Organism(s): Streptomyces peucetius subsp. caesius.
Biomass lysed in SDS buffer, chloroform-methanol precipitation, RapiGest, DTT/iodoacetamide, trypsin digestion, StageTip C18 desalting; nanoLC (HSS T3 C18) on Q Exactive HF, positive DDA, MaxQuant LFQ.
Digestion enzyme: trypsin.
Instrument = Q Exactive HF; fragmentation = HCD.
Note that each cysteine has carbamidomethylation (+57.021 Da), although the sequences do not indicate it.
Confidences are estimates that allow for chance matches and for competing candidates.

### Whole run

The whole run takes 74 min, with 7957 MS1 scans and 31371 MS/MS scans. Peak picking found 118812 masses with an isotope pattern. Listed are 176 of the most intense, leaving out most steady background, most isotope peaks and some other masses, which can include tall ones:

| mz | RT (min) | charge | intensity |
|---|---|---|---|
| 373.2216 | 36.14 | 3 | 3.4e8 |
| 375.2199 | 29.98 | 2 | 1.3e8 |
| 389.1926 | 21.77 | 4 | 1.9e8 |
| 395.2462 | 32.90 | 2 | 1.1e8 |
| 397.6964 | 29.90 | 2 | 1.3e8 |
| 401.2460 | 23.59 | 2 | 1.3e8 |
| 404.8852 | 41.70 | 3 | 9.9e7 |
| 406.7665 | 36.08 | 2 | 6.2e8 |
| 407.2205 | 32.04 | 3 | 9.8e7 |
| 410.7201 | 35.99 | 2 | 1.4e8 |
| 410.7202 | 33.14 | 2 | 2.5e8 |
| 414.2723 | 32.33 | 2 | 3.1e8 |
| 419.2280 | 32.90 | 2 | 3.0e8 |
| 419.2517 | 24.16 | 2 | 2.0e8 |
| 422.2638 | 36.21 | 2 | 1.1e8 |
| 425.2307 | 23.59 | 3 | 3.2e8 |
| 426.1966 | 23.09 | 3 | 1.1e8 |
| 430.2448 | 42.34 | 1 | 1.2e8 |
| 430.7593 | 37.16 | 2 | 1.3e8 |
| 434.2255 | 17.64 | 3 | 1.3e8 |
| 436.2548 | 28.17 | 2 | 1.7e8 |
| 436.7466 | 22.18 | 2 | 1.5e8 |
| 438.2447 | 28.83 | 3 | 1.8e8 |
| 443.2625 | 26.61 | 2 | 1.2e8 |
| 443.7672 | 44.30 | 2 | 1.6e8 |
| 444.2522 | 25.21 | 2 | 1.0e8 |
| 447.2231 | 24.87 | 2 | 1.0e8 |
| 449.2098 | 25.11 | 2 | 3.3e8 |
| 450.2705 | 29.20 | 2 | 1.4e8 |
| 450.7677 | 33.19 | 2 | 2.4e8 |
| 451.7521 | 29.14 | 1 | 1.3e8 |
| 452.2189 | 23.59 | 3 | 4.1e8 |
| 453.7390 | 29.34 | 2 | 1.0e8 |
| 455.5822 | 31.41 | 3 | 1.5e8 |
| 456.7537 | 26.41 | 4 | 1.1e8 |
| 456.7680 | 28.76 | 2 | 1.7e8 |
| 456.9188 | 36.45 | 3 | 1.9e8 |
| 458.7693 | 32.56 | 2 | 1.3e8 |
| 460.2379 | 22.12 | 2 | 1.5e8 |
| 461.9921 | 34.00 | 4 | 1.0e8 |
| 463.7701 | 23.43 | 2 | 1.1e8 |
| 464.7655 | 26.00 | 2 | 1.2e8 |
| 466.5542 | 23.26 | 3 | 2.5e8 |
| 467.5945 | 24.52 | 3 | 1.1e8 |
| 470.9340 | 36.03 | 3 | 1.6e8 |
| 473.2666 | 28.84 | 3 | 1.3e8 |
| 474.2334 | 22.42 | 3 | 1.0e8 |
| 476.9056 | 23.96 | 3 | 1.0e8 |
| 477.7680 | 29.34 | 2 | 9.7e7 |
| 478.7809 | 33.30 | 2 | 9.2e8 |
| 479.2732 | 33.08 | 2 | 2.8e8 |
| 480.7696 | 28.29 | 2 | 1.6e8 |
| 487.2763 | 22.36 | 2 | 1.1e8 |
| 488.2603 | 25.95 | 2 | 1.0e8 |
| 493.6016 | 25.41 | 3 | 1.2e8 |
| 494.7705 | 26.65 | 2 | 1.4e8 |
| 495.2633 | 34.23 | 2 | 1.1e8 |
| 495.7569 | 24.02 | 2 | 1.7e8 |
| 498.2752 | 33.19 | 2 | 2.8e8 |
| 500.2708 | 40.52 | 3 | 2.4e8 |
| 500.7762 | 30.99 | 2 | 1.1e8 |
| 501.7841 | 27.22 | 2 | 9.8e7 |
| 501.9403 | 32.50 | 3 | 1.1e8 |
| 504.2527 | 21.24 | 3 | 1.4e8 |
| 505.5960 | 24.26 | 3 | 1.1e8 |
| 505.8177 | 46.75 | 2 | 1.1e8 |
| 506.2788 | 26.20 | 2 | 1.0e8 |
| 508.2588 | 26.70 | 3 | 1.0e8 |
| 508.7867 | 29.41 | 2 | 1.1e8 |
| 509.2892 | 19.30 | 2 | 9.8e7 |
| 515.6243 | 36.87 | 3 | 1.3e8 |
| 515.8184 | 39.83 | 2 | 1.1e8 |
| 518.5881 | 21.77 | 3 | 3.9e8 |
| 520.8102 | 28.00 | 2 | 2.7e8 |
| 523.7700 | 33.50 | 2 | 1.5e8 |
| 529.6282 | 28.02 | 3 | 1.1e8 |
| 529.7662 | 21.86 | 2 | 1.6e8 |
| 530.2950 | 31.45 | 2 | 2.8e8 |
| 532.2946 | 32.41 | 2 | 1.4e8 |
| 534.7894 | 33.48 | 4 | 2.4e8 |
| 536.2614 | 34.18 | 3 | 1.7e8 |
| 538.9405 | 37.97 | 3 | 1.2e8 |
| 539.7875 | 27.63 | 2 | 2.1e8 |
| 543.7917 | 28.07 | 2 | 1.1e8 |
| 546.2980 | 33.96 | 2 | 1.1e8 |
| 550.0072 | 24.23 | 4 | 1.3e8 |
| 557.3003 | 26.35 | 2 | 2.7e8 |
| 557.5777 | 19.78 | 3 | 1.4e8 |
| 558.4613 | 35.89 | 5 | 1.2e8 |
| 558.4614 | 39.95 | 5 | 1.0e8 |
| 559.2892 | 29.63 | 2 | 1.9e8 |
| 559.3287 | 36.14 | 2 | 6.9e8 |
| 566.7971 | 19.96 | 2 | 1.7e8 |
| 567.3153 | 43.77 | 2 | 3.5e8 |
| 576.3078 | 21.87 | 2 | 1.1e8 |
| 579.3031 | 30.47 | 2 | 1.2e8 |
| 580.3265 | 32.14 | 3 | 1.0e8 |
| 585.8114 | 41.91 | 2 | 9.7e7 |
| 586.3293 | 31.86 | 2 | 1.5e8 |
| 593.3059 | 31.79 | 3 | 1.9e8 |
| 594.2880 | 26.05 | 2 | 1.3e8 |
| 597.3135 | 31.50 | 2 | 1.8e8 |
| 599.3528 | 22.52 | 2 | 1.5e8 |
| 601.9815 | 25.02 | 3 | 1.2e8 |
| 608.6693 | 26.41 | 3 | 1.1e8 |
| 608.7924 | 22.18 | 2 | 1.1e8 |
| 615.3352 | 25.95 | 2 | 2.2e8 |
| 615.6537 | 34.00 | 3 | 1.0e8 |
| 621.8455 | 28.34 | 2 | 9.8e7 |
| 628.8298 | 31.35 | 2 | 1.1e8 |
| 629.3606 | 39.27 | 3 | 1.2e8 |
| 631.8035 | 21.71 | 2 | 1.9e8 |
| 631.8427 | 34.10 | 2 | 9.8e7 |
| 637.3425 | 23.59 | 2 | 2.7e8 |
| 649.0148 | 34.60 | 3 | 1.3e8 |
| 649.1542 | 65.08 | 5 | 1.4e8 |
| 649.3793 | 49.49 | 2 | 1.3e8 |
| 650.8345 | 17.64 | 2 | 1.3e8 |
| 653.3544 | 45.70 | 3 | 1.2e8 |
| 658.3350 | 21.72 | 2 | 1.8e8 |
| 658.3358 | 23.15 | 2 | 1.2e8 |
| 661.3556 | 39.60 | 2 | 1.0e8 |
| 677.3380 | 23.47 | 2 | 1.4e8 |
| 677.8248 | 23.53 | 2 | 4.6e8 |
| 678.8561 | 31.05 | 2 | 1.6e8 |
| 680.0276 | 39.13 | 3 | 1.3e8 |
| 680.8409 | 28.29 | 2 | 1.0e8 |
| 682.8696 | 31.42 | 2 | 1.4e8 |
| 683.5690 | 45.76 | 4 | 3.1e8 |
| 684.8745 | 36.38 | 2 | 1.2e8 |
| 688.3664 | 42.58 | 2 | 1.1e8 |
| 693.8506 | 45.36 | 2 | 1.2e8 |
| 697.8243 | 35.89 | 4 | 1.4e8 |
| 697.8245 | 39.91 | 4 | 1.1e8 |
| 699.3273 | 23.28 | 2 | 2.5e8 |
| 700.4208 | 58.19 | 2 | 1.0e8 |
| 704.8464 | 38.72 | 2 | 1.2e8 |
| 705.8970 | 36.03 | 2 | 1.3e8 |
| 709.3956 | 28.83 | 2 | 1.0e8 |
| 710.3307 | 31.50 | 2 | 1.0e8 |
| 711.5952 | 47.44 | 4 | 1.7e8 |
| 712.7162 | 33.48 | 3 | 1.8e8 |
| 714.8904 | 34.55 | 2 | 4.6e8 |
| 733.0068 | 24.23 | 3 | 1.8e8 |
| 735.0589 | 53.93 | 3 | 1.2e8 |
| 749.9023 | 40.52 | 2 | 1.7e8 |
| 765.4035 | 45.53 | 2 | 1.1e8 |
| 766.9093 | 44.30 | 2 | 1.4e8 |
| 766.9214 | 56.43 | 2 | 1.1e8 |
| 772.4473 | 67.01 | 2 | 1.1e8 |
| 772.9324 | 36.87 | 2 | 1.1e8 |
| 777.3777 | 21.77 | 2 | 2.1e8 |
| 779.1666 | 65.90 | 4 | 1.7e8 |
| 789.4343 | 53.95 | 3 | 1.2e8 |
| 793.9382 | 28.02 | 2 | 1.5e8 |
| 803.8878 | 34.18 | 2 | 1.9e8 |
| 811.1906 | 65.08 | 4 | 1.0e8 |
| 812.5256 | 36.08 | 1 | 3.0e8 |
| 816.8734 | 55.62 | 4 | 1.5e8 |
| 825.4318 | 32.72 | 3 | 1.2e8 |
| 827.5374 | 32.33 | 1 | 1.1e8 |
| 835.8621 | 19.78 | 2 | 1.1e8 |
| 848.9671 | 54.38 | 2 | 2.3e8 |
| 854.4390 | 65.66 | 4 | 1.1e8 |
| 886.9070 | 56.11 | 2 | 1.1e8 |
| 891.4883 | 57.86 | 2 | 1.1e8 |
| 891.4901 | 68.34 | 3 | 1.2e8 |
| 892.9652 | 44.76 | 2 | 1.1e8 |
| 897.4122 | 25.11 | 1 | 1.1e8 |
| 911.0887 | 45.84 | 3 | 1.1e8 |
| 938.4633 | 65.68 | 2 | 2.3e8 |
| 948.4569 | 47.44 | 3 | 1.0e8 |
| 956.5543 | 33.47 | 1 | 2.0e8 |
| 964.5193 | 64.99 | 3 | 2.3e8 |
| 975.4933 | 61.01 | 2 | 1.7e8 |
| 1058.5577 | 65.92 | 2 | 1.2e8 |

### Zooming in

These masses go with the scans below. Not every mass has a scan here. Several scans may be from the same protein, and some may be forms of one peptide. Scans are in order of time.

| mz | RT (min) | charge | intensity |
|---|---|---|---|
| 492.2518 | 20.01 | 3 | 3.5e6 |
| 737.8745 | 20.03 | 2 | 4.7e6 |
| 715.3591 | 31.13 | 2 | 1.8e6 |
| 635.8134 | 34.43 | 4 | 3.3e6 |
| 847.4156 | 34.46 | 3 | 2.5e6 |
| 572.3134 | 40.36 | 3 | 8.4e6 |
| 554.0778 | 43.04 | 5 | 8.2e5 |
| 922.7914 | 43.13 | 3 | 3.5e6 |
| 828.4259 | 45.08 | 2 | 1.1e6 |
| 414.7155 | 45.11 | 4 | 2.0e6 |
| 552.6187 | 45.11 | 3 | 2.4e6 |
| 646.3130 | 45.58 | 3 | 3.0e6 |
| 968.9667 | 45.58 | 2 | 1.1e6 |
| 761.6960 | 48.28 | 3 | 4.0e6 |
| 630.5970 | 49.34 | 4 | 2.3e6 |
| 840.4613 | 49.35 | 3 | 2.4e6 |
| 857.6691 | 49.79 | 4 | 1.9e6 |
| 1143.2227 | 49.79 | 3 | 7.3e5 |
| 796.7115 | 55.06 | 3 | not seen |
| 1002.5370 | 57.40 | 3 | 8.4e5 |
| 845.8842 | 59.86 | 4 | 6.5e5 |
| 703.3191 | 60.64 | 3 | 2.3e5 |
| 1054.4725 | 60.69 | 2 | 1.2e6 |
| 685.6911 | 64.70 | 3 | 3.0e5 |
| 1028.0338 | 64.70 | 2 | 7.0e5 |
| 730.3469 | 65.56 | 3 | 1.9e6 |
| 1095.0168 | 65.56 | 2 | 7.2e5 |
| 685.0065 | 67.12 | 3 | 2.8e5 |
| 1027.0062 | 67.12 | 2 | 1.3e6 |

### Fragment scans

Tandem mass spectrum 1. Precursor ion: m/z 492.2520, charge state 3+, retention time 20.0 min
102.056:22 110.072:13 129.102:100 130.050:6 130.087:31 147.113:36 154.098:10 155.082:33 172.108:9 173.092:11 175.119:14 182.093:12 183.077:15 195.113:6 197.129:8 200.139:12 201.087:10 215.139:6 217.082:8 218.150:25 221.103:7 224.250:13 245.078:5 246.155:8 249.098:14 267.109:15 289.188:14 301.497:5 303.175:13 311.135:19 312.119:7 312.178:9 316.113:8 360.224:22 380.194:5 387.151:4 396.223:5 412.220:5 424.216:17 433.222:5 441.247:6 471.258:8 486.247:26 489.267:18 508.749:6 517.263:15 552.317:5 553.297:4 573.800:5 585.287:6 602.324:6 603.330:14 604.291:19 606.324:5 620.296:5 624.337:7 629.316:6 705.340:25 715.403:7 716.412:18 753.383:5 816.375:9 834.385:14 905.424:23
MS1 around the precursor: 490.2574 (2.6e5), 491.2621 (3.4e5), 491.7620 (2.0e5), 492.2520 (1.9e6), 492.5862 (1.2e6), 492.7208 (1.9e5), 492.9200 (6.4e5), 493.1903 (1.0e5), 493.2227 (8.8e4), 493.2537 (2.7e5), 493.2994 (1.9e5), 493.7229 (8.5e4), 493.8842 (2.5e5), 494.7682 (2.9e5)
Candidates, best first:
  QAEIKAETDEAAAK (confidence 99%)
Peak assignments:
129.102 y1-H2O
147.113 y1
130.087 y1-NH3
486.247 p-H2O³⁺
705.340 y7
218.150 y2
905.424 y9
360.224 y4
102.056 Imm-E
604.291 y6
311.135 b3-H2O
489.267 y5
424.216 b4-H2O
517.263 y10²⁺
183.077 b2-NH3
834.385 y8
289.188 y3
182.093 b2-H2O
200.139 y2-H2O
173.092 internal-AE-CO
201.087 internal-AE
816.375 y8-H2O
172.108 a2
312.178 b6-H2O²⁺
316.113 internal-DEA
217.082 internal-TD
471.258 y5-H2O
624.337 b6-NH3
312.119 b3-NH3
629.316 y12-H2O²⁺
508.749 y10-NH3²⁺
753.383 b7-NH3
573.800 y11²⁺
552.317 b5-H2O
620.296 b12-H2O²⁺
245.078 internal-DE
553.297 b5-NH3
387.151 internal-DEAA

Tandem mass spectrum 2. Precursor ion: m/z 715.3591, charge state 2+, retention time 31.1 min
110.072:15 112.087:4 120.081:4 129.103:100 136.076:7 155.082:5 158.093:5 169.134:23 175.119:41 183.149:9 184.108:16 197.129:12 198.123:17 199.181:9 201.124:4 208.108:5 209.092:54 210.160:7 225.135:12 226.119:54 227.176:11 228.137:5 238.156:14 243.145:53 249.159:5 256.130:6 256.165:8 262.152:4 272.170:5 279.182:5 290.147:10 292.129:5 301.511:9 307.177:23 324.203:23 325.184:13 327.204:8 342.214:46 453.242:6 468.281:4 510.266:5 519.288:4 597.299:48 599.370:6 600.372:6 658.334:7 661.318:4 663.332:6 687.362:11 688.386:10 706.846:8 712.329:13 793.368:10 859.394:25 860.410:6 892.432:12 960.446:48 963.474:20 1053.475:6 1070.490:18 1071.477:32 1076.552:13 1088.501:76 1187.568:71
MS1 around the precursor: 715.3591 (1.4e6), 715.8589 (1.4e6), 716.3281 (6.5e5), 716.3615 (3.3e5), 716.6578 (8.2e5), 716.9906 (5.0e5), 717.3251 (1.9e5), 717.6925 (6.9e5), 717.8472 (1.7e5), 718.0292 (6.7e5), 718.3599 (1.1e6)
Candidates, best first:
  NKIQTFDSSFSR (confidence 40%)
Peak assignments:
1187.568 y10
226.119 b2-NH3
243.145 b2
175.119 y1
225.135 b2-H2O
706.846 p-NH3²⁺
658.334 y11²⁺
158.093 y1-NH3
120.081 Imm-F
112.087 Imm-R-NH3
262.152 y2

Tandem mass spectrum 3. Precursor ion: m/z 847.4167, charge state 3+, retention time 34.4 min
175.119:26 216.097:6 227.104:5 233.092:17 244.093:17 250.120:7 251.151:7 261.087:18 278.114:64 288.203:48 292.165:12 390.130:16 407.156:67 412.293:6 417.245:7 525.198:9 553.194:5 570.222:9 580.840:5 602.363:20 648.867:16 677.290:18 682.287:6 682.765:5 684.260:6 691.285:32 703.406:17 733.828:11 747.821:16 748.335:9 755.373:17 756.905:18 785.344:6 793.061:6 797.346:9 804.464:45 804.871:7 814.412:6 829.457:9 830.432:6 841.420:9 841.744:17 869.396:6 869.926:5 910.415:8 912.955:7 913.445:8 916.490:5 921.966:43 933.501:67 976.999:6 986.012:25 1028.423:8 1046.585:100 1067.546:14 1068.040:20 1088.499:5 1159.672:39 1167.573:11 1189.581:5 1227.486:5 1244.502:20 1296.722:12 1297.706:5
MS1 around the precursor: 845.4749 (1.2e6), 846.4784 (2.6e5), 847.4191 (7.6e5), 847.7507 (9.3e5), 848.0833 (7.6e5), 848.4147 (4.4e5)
Candidates, best first:
  YNEYKSQDSEHLLETTGKELR (confidence 99%)
Peak assignments:
1046.585 y9
407.156 b3
933.501 y8
278.114 b2
288.203 y2
804.464 y7
921.966 y16²⁺
1159.672 y10
691.285 b11²⁺
175.119 y1
986.012 y17²⁺
602.363 y5
1244.502 b10
1068.040 y18²⁺+i
261.087 b2-NH3
756.905 y13²⁺
244.093 internal-NE
703.406 y6
841.744 p-NH3³⁺
747.821 b12²⁺
390.130 b3-NH3
648.867 y11²⁺
1067.546 y18²⁺
292.165 internal-YK
1296.722 y11
570.222 b4
841.420 p-H2O³⁺
1028.423 b8
910.415 b15-H2O²⁺
913.445 y16-NH3²⁺
251.151 internal-HL
417.245 y3
912.955 y16-H2O²⁺
250.120 a2
216.097 internal-SQ
793.061 y20³⁺
785.344 b6
976.999 y17-H2O²⁺
814.412 y14²⁺
682.287 b11-H2O²⁺
682.765 b11-NH3²⁺
553.194 b4-NH3
1227.486 b10-NH3
869.926 y15-NH3²⁺

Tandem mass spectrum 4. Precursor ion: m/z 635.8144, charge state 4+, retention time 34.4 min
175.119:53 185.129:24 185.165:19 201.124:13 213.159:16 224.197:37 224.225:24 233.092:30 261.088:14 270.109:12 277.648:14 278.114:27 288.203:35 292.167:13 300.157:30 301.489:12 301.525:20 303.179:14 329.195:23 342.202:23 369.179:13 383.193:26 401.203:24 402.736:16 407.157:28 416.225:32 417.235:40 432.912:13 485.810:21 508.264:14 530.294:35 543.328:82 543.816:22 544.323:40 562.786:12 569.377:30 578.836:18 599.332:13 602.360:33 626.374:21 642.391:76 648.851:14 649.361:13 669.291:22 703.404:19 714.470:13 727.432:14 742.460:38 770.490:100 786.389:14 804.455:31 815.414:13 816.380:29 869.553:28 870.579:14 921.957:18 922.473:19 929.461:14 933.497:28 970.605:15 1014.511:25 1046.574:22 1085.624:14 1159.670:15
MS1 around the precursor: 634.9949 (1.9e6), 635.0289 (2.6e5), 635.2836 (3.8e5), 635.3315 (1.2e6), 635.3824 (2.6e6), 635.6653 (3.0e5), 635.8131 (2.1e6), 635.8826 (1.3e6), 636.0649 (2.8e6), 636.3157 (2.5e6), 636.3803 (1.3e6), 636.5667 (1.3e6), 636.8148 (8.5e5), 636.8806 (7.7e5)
The same neutral mass as scan 3, in a different charge state and at about the same time. Shared peaks include that scan's y2, y5, y6, y7, y8, y9, y10 and y16²⁺.
Candidates, best first:
  YNEYKSQDSEHLLETTGKELR (confidence 99%)
Peak assignments:
175.119 y1
288.203 y2
602.360 y5
804.455 y7
933.497 y8
407.157 b3
278.114 b2
1046.574 y9
703.404 y6
921.957 y16²⁺
402.736 y7²⁺
1159.670 y10
261.088 b2-NH3
432.912 y11³⁺

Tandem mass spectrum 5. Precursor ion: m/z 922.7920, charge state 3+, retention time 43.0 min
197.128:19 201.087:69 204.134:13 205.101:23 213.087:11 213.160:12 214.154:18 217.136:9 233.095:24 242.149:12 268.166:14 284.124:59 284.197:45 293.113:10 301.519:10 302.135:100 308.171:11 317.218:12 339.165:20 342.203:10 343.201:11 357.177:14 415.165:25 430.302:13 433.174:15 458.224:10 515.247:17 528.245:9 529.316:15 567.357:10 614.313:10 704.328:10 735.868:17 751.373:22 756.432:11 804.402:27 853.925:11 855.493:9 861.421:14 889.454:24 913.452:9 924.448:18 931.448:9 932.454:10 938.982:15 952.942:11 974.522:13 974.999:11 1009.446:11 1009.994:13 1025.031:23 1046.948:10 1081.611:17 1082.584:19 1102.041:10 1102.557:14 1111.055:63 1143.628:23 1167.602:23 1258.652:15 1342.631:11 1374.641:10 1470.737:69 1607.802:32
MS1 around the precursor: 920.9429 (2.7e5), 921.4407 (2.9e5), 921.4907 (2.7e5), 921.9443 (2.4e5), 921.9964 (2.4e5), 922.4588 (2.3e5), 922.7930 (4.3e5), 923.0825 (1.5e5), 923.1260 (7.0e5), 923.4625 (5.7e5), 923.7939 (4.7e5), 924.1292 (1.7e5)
Candidates, best first:
  AETMLGDTAVAVHPDDERYQHLIGK (confidence 99%)
Peak assignments:
302.135 b3
1470.737 y12
201.087 b2
1111.055 y20²⁺
284.124 b3-H2O
284.197 internal-LIG
1607.802 y13
804.402 y13²⁺
415.165 b4-H2O
889.454 y15²⁺
233.095 internal-TM
205.101 internal-TM-CO
1025.031 y18²⁺
1167.602 y21²⁺
1143.628 y9
735.868 y12²⁺
1258.652 y10
938.982 y16²⁺
433.174 b4
204.134 y2
430.302 y4
242.149 internal-AVA
317.218 y3
213.087 internal-PD
343.201 internal-TAVA
853.925 y14²⁺
308.171 internal-AVH
1102.041 y20-H2O²⁺
567.357 y5
528.245 b5-H2O

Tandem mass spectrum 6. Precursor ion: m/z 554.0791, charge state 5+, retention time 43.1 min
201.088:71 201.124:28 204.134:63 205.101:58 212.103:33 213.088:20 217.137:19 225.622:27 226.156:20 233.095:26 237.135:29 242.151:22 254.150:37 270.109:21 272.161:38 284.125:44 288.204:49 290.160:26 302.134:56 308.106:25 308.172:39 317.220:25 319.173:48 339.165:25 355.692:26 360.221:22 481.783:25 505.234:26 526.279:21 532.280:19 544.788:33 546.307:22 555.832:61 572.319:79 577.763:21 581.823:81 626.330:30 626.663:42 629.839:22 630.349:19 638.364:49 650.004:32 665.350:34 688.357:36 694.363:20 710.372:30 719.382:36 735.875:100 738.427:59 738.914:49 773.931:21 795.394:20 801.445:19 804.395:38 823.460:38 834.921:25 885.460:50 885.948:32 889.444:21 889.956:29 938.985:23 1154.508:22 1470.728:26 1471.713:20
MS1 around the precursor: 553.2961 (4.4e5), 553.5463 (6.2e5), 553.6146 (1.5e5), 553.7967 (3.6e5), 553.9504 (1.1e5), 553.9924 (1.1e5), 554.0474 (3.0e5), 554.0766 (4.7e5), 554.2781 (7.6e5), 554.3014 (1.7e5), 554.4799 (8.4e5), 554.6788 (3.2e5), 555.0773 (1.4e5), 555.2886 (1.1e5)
The same neutral mass as scan 5, at another charge and at about the same time. Recurring here: that scan's b3, y2, y3, y12, y12²⁺, y13²⁺, y15²⁺ and y16²⁺.
Candidates, best first:
  AETMLGDTAVAVHPDDERYQHLIGK (confidence 90%)
Peak assignments:
735.875 y12²⁺
572.319 y9²⁺
201.088 b2
204.134 y2
302.134 b3
284.125 b3-H2O
626.663 y16³⁺+i
308.172 internal-AVH
804.395 y13²⁺
272.161 internal-TAV
254.150 internal-TAV-H2O
650.004 y17³⁺
626.330 y16³⁺
1470.728 y12
317.220 y3
938.985 y16²⁺
242.151 internal-AVA
629.839 y10²⁺
889.444 y15²⁺
795.394 y13-H2O²⁺

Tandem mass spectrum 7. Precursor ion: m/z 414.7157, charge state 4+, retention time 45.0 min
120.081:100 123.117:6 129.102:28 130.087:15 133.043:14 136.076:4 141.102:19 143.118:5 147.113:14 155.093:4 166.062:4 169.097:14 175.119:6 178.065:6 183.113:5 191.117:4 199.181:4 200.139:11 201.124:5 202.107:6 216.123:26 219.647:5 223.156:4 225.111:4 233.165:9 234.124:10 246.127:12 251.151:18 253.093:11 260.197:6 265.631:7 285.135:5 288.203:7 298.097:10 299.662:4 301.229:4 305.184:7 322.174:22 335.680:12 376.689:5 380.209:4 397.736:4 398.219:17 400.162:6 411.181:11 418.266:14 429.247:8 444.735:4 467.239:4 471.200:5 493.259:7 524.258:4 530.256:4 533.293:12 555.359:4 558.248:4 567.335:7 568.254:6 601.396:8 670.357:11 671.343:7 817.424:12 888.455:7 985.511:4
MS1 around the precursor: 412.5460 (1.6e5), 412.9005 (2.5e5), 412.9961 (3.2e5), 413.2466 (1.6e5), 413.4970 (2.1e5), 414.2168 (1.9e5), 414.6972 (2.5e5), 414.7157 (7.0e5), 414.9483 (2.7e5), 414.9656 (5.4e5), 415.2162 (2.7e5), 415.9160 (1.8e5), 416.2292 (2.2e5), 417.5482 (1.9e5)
Candidates, best first:
  FLHCLPAFHDLGTK (confidence 99%)
Peak assignments:
120.081 Imm-F
129.102 y1-H2O
141.102 internal-PA-CO
251.151 internal-LH
398.219 b3
130.087 y1-NH3
147.113 y1
169.097 internal-PA
418.266 y4
133.043 Imm-C(cam)
817.424 y7
533.293 y5
335.680 y6²⁺
411.181 internal-LHC
670.357 y6
253.093 internal-HD
298.097 internal-HC
233.165 a2
429.247 internal-LPAF
305.184 y3
888.455 y8
493.259 y9²⁺
671.343 b5
568.254 internal-PAFHD
400.162 internal-FHD
285.135 internal-FH
471.200 internal-AFHD
201.124 y4-NH3²⁺
223.156 internal-LH-CO
530.256 a4
380.209 b3-H2O
444.735 y8²⁺
558.248 b4
985.511 y9

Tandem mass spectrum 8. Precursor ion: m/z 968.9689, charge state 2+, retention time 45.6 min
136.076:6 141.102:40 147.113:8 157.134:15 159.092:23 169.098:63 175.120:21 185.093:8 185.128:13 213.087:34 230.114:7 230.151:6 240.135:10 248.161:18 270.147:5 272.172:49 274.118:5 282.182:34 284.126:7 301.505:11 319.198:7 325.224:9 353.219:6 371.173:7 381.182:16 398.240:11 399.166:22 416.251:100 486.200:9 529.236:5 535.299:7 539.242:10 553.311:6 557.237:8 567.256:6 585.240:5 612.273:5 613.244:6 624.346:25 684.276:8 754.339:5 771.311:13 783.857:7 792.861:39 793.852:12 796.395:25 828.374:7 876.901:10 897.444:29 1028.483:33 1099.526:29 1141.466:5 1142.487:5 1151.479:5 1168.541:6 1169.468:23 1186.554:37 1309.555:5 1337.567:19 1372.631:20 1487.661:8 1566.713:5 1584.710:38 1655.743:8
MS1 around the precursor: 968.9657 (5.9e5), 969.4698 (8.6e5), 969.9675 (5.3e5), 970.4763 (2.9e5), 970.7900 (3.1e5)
Candidates, best first:
  ALPAPDWSAMTGDAHPATK (confidence 99%)
Peak assignments:
416.251 y4
169.098 internal-PA
141.102 internal-PA-CO
792.861 y15²⁺
1584.710 y15
1186.554 y12
282.182 b3
213.087 internal-PD
1028.483 y10
897.444 y9
1099.526 y11
796.395 y8
624.346 y6
159.092 Imm-W
399.166 internal-PDW
1372.631 y13
248.161 y2
157.134 a2
185.128 b2
398.240 y4-H2O
876.901 y17²⁺
486.200 internal-PDWS
325.224 a4
1655.743 y16
557.237 internal-PDWSA
147.113 y1
185.093 internal-PD-CO
1487.661 y14
828.374 y16²⁺
319.198 y3
535.299 y5-H2O
783.857 y15-H2O²⁺
284.126 internal-APD
553.311 y5
353.219 b4
230.151 y2-H2O
1168.541 y12-H2O
567.256 internal-PAPDW
270.147 internal-PAT
1566.713 y15-H2O
274.118 internal-WS

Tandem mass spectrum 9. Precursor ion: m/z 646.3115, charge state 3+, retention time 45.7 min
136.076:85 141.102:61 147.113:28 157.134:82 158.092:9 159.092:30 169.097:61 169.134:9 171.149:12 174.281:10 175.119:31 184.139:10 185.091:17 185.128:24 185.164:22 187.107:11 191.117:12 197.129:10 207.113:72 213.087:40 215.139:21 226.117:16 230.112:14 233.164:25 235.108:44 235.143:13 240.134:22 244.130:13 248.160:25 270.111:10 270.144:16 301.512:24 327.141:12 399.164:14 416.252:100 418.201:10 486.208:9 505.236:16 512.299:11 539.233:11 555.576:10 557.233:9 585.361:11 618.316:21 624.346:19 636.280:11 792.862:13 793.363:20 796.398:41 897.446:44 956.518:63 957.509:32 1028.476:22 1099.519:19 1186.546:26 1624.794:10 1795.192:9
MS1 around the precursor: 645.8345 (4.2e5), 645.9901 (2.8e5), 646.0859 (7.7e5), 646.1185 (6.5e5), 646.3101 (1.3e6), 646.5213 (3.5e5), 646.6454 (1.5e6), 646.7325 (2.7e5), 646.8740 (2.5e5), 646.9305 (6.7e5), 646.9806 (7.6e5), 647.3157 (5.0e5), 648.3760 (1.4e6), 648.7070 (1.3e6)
The same neutral mass as scan 8, at another charge and at about the same time. The peaks in common include that scan's y4, y6, y8, y9, y10, y11, y12 and y15²⁺.
Candidates, best first:
  ALPAPDWSAMTGDAHPATK (confidence 99%)
Peak assignments:
416.252 y4
157.134 a2
897.446 y9
796.398 y8
159.092 Imm-W
147.113 y1
1186.546 y12
248.160 y2
185.128 b2
1028.476 y10
793.363 y15²⁺+i
624.346 y6
1099.519 y11
270.144 internal-PAT
399.164 internal-PDW
792.862 y15²⁺
557.233 internal-PDWSA
Further peaks fit a co-eluting peptide: AYVSAFGFKGPDQQKPAGILSGGER, charge 4, m/z 645.84; its peaks: y1 175.119, b2 235.108, y4 418.201, y5 505.236, y6 618.316, y10 956.518

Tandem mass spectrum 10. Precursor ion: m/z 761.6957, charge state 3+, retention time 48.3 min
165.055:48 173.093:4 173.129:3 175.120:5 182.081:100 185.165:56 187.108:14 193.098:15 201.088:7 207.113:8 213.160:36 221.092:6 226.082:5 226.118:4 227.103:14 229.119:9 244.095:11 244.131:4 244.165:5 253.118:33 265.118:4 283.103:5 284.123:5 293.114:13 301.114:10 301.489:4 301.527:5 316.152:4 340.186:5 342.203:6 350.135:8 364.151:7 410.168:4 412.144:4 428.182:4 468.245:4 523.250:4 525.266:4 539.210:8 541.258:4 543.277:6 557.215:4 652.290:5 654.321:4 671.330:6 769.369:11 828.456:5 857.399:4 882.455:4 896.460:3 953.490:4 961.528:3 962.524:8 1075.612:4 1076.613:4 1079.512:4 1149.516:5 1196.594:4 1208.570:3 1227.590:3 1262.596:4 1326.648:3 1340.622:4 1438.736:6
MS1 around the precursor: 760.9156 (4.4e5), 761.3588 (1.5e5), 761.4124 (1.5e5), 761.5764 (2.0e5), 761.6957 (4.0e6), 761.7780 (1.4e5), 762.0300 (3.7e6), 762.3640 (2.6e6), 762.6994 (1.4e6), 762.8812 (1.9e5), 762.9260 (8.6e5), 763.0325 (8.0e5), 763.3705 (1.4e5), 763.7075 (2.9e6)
Candidates, best first: no reliable match

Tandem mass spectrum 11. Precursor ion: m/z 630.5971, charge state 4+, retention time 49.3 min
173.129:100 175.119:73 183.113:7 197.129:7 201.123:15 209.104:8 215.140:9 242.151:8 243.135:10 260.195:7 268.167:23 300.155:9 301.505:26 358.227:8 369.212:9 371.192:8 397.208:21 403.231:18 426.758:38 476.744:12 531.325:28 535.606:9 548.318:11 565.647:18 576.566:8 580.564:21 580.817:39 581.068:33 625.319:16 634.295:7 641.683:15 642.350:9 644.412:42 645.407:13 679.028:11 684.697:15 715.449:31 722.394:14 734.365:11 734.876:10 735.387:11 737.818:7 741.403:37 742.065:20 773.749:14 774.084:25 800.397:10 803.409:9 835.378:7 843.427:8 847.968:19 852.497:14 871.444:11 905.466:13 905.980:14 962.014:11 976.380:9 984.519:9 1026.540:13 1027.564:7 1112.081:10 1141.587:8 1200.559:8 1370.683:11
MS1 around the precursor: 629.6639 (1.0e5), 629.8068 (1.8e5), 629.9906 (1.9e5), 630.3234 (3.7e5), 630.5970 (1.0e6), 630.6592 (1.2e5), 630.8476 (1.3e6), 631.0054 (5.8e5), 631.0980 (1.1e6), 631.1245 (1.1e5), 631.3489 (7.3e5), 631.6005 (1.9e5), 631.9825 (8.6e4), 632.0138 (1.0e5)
Candidates, best first:
  SLPGLEIDGNR[Methyl]VISSDHALKLDR (confidence 55%)
  SLPGLEIDGNRVISSD[Methyl]HALKLDR (confidence 20%)
  SLPGLEID[Methyl]GNRVISSDHALKLDR (confidence 5%)
The peaks do not settle the modification site.
Peak assignments under the best match:
173.129 a2
175.119 y1
644.412 y5
580.817 y21⁴⁺+i
426.758 y7²⁺
741.403 y20³⁺
581.068 y21⁴⁺+2i
715.449 y6
531.325 y4
774.084 y21³⁺+i
268.167 internal-LPG
397.208 internal-PGLE
580.564 y21⁴⁺
847.968 y15²⁺
403.231 y3
565.647 y15³⁺
625.319 internal-PGLEID
641.683 y17³⁺
684.697 y18³⁺
201.123 b2
773.749 y21³⁺
722.394 y19³⁺
852.497 y7
905.466 y16²⁺
1026.540 y18²⁺
962.014 y17²⁺
243.135 internal-LE
300.155 internal-GLE
215.140 internal-LE-CO
209.104 internal-HA
358.227 y6²⁺
1141.587 y10
183.113 b2-H2O

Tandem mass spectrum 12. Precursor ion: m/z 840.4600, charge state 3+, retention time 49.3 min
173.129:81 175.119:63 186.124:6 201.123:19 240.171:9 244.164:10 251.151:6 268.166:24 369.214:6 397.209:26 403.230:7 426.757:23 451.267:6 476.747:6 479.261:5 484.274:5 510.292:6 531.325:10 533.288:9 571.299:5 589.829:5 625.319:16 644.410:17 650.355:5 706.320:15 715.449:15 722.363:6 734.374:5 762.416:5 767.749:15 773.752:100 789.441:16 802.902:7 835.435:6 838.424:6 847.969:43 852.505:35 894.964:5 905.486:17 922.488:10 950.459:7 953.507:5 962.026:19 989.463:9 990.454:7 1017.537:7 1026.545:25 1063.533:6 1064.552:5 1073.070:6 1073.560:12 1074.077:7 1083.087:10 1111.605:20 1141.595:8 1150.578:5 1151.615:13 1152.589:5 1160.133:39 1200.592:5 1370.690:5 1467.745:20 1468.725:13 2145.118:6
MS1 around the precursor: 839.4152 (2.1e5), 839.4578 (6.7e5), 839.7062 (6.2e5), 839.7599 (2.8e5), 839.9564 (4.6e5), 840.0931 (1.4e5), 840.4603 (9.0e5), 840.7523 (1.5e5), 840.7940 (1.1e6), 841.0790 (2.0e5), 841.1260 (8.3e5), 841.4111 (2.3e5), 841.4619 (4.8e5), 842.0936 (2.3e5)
Candidates, best first:
  SLPGLEIDGNR[Methyl]VISSDHALKLDR (confidence 80%)
Peak assignments:
773.752 y21³⁺
173.129 a2
175.119 y1
847.969 y15²⁺
1160.133 y21²⁺
852.505 y7
397.209 internal-PGLE
1026.545 y18²⁺
268.166 internal-LPG
426.757 y7²⁺
1111.605 y20²⁺
962.026 y17²⁺
201.123 b2
905.486 y16²⁺
644.410 y5
625.319 internal-PGLEID
715.449 y6
1151.615 y21-NH3²⁺
1083.087 y19²⁺
531.325 y4
1141.595 y10
1074.077 y19-H2O²⁺
403.230 y3
1017.537 y18-H2O²⁺
510.292 internal-PGLEI
571.299 y10²⁺
953.507 y17-NH3²⁺
484.274 y8²⁺

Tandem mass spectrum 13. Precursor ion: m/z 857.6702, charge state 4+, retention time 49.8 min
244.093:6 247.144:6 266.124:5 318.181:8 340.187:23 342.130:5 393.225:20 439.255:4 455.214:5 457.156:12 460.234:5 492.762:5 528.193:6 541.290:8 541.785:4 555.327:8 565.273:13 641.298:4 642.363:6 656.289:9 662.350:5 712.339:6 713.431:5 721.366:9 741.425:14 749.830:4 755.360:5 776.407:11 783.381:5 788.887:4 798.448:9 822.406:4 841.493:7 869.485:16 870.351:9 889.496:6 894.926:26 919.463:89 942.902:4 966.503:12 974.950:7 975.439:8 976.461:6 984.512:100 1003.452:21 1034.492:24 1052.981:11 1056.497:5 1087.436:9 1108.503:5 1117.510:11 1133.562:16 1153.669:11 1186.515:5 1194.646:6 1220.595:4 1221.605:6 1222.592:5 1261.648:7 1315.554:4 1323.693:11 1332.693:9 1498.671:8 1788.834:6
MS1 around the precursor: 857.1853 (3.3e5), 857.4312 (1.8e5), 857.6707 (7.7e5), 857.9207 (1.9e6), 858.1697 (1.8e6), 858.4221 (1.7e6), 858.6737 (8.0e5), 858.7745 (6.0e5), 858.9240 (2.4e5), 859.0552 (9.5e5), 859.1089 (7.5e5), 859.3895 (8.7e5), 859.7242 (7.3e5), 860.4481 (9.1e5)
Candidates, best first:
  GVRIESVGADPIEVGCPDEDAKVDPTGVGDAFR (confidence 99%)
Peak assignments:
984.512 b10
919.463 y9
894.926 y17²⁺
1034.492 y10
340.187 internal-PIE
1003.452 y19²⁺
393.225 y3
869.485 b9
1133.562 y11
741.425 b7
565.273 y5
457.156 internal-PDED
966.503 b10-H2O
1323.693 b13
1052.981 y20²⁺
1117.510 y21²⁺
656.289 internal-PDEDAK
721.366 y7
1332.693 y13
798.448 b8
555.327 b5
541.290 b11²⁺
974.950 y18²⁺
841.493 a9
1261.648 y12
244.093 internal-GAD
642.363 b6
1194.646 b12
528.193 internal-PDEDA
1788.834 y17
1222.592 y23²⁺
713.431 a7
342.130 internal-PDE
1108.503 y21-H2O²⁺
662.350 b13²⁺
492.762 b10²⁺
455.214 internal-DPIE
460.234 y9²⁺
788.887 y15²⁺
822.406 y8
439.255 internal-PIEV

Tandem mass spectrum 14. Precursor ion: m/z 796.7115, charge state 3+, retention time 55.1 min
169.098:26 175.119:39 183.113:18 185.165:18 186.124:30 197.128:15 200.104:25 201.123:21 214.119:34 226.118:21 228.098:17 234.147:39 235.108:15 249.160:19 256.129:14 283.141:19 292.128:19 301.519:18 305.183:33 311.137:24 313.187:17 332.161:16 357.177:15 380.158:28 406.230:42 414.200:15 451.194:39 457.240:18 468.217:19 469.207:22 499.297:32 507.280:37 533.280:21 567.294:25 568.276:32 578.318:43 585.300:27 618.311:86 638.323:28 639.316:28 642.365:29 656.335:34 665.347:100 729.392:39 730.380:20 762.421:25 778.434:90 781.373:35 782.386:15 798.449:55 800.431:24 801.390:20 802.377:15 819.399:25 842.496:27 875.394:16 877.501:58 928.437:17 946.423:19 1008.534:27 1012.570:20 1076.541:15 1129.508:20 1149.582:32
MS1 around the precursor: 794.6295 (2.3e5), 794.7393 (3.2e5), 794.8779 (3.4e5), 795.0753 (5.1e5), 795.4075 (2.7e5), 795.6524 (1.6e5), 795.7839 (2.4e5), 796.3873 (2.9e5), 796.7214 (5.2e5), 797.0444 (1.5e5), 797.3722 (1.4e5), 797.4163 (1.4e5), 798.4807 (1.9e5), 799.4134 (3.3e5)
Candidates, best first:
  AGVEQADGFAVNVSNFYPTDASK selected as M+1 (confidence 85%)
Peak assignments:
618.311 y6
234.147 y2
781.373 y7
305.183 y3
1129.508 y10
468.217 b5-NH3
946.423 b10
928.437 y8
875.394 b9
357.177 b4

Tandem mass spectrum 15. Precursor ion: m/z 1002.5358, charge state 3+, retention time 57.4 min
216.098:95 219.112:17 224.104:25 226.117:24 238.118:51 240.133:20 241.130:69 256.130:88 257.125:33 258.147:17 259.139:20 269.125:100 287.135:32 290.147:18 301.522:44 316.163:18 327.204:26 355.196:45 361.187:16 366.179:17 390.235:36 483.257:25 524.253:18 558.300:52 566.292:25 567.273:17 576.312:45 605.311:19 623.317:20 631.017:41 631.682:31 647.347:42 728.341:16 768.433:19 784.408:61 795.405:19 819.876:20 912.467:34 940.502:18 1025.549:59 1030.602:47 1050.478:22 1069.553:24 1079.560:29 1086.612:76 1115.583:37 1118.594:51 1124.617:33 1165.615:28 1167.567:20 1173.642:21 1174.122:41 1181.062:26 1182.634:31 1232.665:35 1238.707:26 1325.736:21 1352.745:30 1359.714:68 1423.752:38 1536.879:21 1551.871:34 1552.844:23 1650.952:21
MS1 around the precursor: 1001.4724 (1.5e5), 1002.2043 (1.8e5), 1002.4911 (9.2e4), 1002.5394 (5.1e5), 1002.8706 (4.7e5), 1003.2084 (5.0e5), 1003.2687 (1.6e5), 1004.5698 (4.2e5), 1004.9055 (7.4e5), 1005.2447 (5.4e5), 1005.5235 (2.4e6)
Candidates, best first:
  GGTAPSAVQTQLNEVKADLVIQHAWATAK selected as M+1 (confidence 98%)
Peak assignments:
269.125 b4-H2O
216.098 b3
256.130 internal-APS
1359.714 y25²⁺
784.408 y7
1025.549 y9
558.300 y5-H2O
238.118 internal-APS-H2O
1118.594 y20²⁺
355.196 internal-PSAV
576.312 y5
647.347 y6
1174.122 y21-NH3²⁺
1423.752 y13
390.235 y4
1551.871 y14
912.467 y8
1124.617 y10
287.135 b4
1182.634 y21²⁺
1352.745 y12
483.257 internal-PSAVQ
1173.642 y21-H2O²⁺
1650.952 y15
240.133 internal-SAV-H2O
259.139 a4
623.317 b8-H2O
524.253 b7-H2O
366.179 b5-H2O
258.147 internal-SAV

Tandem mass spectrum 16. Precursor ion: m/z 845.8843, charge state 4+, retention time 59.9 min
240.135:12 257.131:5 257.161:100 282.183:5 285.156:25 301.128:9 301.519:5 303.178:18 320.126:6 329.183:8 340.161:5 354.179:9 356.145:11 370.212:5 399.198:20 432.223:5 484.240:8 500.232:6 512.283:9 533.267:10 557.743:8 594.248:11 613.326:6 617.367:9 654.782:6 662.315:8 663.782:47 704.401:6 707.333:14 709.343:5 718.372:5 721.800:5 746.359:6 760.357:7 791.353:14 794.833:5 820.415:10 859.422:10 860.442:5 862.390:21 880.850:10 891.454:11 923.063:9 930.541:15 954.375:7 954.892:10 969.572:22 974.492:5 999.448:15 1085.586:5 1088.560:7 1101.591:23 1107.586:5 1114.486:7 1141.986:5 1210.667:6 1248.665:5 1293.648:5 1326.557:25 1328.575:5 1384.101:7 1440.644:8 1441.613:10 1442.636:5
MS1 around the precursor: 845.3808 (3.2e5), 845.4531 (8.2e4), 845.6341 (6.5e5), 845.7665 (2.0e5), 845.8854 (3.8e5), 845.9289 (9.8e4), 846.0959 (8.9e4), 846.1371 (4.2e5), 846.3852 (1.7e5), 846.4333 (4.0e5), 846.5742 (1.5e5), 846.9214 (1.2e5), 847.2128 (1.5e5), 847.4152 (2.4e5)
Candidates, best first: no peptide assigned

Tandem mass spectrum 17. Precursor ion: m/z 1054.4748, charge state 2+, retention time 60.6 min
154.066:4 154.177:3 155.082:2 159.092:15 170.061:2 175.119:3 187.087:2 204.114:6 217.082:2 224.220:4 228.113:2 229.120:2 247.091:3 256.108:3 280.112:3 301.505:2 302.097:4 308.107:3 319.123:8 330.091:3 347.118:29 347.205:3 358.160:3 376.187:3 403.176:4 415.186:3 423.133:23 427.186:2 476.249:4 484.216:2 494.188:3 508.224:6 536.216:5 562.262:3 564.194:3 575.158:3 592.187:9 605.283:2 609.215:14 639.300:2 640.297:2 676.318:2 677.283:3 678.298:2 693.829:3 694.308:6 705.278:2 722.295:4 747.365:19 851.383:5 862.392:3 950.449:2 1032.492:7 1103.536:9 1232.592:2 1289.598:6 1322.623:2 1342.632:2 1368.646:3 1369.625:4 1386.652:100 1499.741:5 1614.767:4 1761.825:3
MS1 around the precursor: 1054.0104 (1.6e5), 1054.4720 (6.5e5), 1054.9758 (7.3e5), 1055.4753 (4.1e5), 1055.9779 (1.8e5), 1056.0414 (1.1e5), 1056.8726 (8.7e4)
Candidates, best first:
  WCFDIPGEAGLDAAEETAR (confidence 99%)
Peak assignments:
1386.652 y14
347.118 b2
423.133 internal-CFD
747.365 y7
159.092 Imm-W
609.215 b4
1103.536 y11
319.123 a2
1032.492 y10
1289.598 y13
536.216 internal-CFDI
1499.741 y15
1369.625 y14-NH3
722.295 b5
1614.767 y16
476.249 y4
862.392 y8
494.188 b3
308.107 internal-CF
175.119 y1
1368.646 y14-H2O
347.205 y3
376.187 internal-FDI
1761.825 y17
280.112 internal-CF-CO
693.829 y14²⁺
229.120 internal-DI
155.082 internal-PG
605.283 y5

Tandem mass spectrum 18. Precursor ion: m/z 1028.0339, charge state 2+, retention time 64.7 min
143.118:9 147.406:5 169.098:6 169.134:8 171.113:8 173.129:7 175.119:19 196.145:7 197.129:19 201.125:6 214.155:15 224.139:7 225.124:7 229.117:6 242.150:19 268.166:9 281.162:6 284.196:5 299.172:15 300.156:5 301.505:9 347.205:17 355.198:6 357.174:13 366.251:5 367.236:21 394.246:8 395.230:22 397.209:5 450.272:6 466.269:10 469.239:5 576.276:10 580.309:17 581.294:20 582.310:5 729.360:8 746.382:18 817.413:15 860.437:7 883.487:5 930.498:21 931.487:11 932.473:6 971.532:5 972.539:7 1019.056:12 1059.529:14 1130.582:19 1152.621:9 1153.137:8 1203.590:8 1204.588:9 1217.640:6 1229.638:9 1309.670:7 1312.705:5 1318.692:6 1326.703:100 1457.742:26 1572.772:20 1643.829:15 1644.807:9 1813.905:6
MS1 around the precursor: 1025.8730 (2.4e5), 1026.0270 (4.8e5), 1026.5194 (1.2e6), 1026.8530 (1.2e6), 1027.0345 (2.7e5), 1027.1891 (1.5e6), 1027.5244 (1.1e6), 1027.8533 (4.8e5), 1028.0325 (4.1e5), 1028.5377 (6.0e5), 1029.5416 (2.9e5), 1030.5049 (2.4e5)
Candidates, best first:
  QLGLADMPVAELAGLNDTAR (confidence 99%)
Peak assignments:
1326.703 y13
1457.742 y14
395.230 b4-NH3
930.498 y9
581.294 b6-NH3
1572.772 y15
197.129 internal-PV
175.119 y1
242.150 b2
1130.582 y11
746.382 y7
347.205 y3
580.309 b6-H2O
817.413 y8
214.155 a2
1643.829 y16
299.172 b3
1059.529 y10
576.276 y5
466.269 b5-NH3
268.166 internal-PVA
143.118 internal-LG-CO
1229.638 y12
729.360 b7
169.134 internal-PV-CO
171.113 internal-LG
394.246 b4-H2O
224.139 b2-H2O
225.124 b2-NH3
1309.670 b13
1813.905 y18
281.162 b3-H2O
300.156 internal-LAD
397.209 internal-PVAE
284.196 internal-LGL

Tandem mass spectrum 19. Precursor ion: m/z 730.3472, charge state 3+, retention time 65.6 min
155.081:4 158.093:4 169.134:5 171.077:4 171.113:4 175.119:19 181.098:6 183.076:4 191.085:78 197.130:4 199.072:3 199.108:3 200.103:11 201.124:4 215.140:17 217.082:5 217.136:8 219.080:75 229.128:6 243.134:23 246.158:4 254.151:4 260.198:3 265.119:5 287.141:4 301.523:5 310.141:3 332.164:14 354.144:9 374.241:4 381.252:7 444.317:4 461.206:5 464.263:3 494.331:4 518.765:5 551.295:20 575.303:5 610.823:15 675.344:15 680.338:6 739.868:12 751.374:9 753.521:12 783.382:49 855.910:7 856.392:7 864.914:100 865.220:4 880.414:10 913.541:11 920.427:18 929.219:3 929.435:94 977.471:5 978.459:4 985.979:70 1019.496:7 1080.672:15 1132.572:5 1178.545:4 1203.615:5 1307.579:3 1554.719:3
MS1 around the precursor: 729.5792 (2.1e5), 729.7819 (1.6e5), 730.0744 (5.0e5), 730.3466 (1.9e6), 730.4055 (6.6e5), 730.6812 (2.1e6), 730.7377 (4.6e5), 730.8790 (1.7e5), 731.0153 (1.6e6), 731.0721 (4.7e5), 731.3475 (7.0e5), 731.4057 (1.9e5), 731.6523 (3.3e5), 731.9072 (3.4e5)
Candidates, best first:
  SMIEYSEEALREAESAFAR (confidence 99%)
Peak assignments:
864.914 y15²⁺
929.435 y16²⁺
191.085 a2
219.080 b2
985.979 y17²⁺
783.382 y14²⁺
243.134 internal-IE
551.295 y5
175.119 y1
920.427 y16-H2O²⁺
215.140 internal-IE-CO
675.344 y12²⁺
610.823 y11²⁺
332.164 b3
739.868 y13²⁺
880.414 y8
751.374 y7
1019.496 y9-NH3
855.910 y15-H2O²⁺
680.338 y6
229.128 y2-NH3
461.206 b4
977.471 y17-NH3²⁺
1132.572 y10-NH3
575.303 y10²⁺
518.765 y9²⁺
1203.615 y11-NH3
217.082 internal-SE
158.093 y1-NH3
246.158 y2
199.072 internal-SE-H2O
464.263 y4

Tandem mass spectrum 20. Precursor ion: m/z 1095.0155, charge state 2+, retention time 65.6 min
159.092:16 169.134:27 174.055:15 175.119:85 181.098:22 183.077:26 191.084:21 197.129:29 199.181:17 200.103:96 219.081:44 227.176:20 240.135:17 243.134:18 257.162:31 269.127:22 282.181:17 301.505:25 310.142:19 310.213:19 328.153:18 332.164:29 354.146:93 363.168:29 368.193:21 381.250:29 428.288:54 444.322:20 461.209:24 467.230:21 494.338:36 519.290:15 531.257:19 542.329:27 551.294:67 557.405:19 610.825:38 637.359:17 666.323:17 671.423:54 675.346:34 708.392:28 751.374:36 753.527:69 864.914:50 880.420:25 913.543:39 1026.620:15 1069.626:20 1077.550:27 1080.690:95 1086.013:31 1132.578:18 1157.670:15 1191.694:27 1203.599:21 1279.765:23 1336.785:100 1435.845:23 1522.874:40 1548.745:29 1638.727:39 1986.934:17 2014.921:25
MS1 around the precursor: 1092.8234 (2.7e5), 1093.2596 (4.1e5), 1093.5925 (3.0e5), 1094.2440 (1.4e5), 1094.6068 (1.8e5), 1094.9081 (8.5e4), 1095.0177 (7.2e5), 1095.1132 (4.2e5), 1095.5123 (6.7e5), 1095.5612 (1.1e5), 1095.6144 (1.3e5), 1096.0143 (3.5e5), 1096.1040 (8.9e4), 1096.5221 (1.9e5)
The same neutral mass as scan 19, in a different charge state and at about the same time. Recurring here: that scan's b4, y1, y5, y7, y8, y11²⁺, y12²⁺ and y15²⁺.
Candidates, best first:
  SMIEYSEEALREAESAFAR (confidence 99%)
Peak assignments:
175.119 y1
551.294 y5
864.914 y15²⁺
219.081 b2
1638.727 b14
610.825 y11²⁺
751.374 y7
675.346 y12²⁺
1086.013 p-H2O²⁺
332.164 b3
1548.745 y14-NH3
2014.921 b18
880.420 y8
461.209 b4
191.084 a2
1132.578 y10-NH3

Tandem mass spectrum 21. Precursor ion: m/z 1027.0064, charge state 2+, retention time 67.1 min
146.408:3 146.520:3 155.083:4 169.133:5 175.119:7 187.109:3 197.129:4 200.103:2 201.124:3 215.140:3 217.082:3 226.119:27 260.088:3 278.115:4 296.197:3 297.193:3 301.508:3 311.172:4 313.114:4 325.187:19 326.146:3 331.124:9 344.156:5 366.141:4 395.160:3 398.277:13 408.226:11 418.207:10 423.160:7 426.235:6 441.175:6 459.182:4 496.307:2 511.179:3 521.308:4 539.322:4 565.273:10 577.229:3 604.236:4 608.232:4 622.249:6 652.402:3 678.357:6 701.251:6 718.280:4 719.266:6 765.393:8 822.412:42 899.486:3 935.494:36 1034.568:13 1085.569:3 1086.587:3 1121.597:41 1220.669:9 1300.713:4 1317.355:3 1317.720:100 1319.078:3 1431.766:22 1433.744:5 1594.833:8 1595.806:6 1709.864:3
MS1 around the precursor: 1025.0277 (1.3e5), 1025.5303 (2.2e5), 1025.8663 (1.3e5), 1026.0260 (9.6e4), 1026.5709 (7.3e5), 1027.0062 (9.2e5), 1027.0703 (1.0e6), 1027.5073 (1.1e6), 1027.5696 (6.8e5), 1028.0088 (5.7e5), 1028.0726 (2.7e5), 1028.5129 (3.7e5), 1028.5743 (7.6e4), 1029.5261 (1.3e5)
Candidates, best first:
  GAAGSDYNPVSVIGSLFGGER (confidence 99%)
Peak assignments:
1317.720 y13
822.412 y8
1121.597 y11
935.494 y9
1431.766 y14
1034.568 y10
418.207 y4
565.273 y5
331.124 internal-AGSD
1220.669 y12
1594.833 y15
765.393 y7
175.119 y1
441.175 b6-H2O
719.266 b8-NH3
622.249 b7
678.357 y6
169.133 internal-PV-CO
344.156 b5
718.280 b8-H2O
604.236 b7-H2O
197.129 internal-PV
278.115 internal-YN
459.182 b6
1300.713 y13-NH3
311.172 internal-NPV
1709.864 y16
201.124 internal-SL
326.146 b5-H2O
187.109 internal-VS
260.088 internal-GSD
200.103 b3

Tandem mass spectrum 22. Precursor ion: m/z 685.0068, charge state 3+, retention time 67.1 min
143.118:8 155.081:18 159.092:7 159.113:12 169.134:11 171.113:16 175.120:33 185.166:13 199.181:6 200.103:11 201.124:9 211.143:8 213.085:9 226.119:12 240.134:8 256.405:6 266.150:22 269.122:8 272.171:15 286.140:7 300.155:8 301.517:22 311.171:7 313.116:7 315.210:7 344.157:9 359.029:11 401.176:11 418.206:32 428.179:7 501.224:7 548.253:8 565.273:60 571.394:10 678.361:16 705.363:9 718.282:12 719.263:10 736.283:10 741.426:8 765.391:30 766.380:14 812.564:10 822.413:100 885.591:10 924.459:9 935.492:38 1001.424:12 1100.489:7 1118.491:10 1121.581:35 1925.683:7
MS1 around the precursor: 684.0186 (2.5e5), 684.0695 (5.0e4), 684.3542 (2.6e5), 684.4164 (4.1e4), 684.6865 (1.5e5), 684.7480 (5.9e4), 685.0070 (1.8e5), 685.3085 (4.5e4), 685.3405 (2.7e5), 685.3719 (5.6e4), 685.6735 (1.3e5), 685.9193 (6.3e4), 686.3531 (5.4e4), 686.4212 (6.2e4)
Same neutral mass as scan 21, in a different charge state and at about the same time. The peaks in common include scan 21's y1, y4, y5, y6, y7, y8, y9 and y11.
Candidates, best first:
  GAAGSDYNPVSVIGSLFGGER (confidence 99%)
Peak assignments:
822.413 y8
565.273 y5
935.492 y9
1121.581 y11
175.120 y1
418.206 y4
765.391 y7
678.361 y6
171.113 internal-IG
1001.424 b11-H2O
718.282 b8-H2O
200.103 b3
401.176 y4-NH3
736.283 b8
719.263 b8-NH3
201.124 internal-SL
344.157 b5
143.118 internal-IG-CO
548.253 y5-NH3
311.171 internal-NPV
1100.489 b12-H2O

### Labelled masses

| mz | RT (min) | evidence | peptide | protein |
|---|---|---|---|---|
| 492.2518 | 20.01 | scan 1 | QAEIKAETDEAAAK | - |
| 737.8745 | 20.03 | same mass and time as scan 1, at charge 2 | QAEIKAETDEAAAK | - |
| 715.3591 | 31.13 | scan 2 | NKIQTFDSSFSR (only a guess) | - |
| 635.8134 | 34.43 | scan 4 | YNEYKSQDSEHLLETTGKELR | - |
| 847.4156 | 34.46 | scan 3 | YNEYKSQDSEHLLETTGKELR | - |
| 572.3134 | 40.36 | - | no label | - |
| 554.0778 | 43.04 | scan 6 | AETMLGDTAVAVHPDDERYQHLIGK | - |
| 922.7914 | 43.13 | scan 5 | AETMLGDTAVAVHPDDERYQHLIGK | - |
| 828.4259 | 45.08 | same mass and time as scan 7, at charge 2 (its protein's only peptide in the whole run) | FLHCLPAFHDLGTK | argF (rests on one peptide) |
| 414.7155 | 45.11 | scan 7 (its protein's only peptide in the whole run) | FLHCLPAFHDLGTK | argF (rests on one peptide) |
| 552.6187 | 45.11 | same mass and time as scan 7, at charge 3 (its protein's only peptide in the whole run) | FLHCLPAFHDLGTK | argF (rests on one peptide) |
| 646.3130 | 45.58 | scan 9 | ALPAPDWSAMTGDAHPATK | - |
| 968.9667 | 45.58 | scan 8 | ALPAPDWSAMTGDAHPATK | - |
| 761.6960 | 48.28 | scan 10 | no label | - |
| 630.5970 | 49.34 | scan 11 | SLPGLEIDGNR[Methyl]VISSDHALKLDR (site uncertain) | - |
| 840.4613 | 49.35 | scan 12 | SLPGLEIDGNR[Methyl]VISSDHALKLDR (uncertain) | - |
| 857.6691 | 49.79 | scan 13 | GVRIESVGADPIEVGCPDEDAKVDPTGVGDAFR | - |
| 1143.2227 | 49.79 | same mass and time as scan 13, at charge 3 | GVRIESVGADPIEVGCPDEDAKVDPTGVGDAFR | - |
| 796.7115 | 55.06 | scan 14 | AGVEQADGFAVNVSNFYPTDASK selected as M+1 | - |
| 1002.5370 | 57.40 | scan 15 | GGTAPSAVQTQLNEVKADLVIQHAWATAK selected as M+1 | - |
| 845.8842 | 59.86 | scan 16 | no label | - |
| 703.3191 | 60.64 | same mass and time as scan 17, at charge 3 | WCFDIPGEAGLDAAEETAR | - |
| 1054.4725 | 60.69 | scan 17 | WCFDIPGEAGLDAAEETAR | - |
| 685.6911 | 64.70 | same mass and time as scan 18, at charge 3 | QLGLADMPVAELAGLNDTAR | - |
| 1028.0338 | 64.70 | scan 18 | QLGLADMPVAELAGLNDTAR | - |
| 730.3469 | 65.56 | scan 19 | SMIEYSEEALREAESAFAR | - |
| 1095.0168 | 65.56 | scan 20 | SMIEYSEEALREAESAFAR | - |
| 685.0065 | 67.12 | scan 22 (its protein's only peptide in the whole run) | GAAGSDYNPVSVIGSLFGGER | Peptidoglycan binding domain-containing protein (A0ABY6IB36) (rests on one peptide) |
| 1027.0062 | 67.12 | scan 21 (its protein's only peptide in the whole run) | GAAGSDYNPVSVIGSLFGGER | Peptidoglycan binding domain-containing protein (A0ABY6IB36) (rests on one peptide) |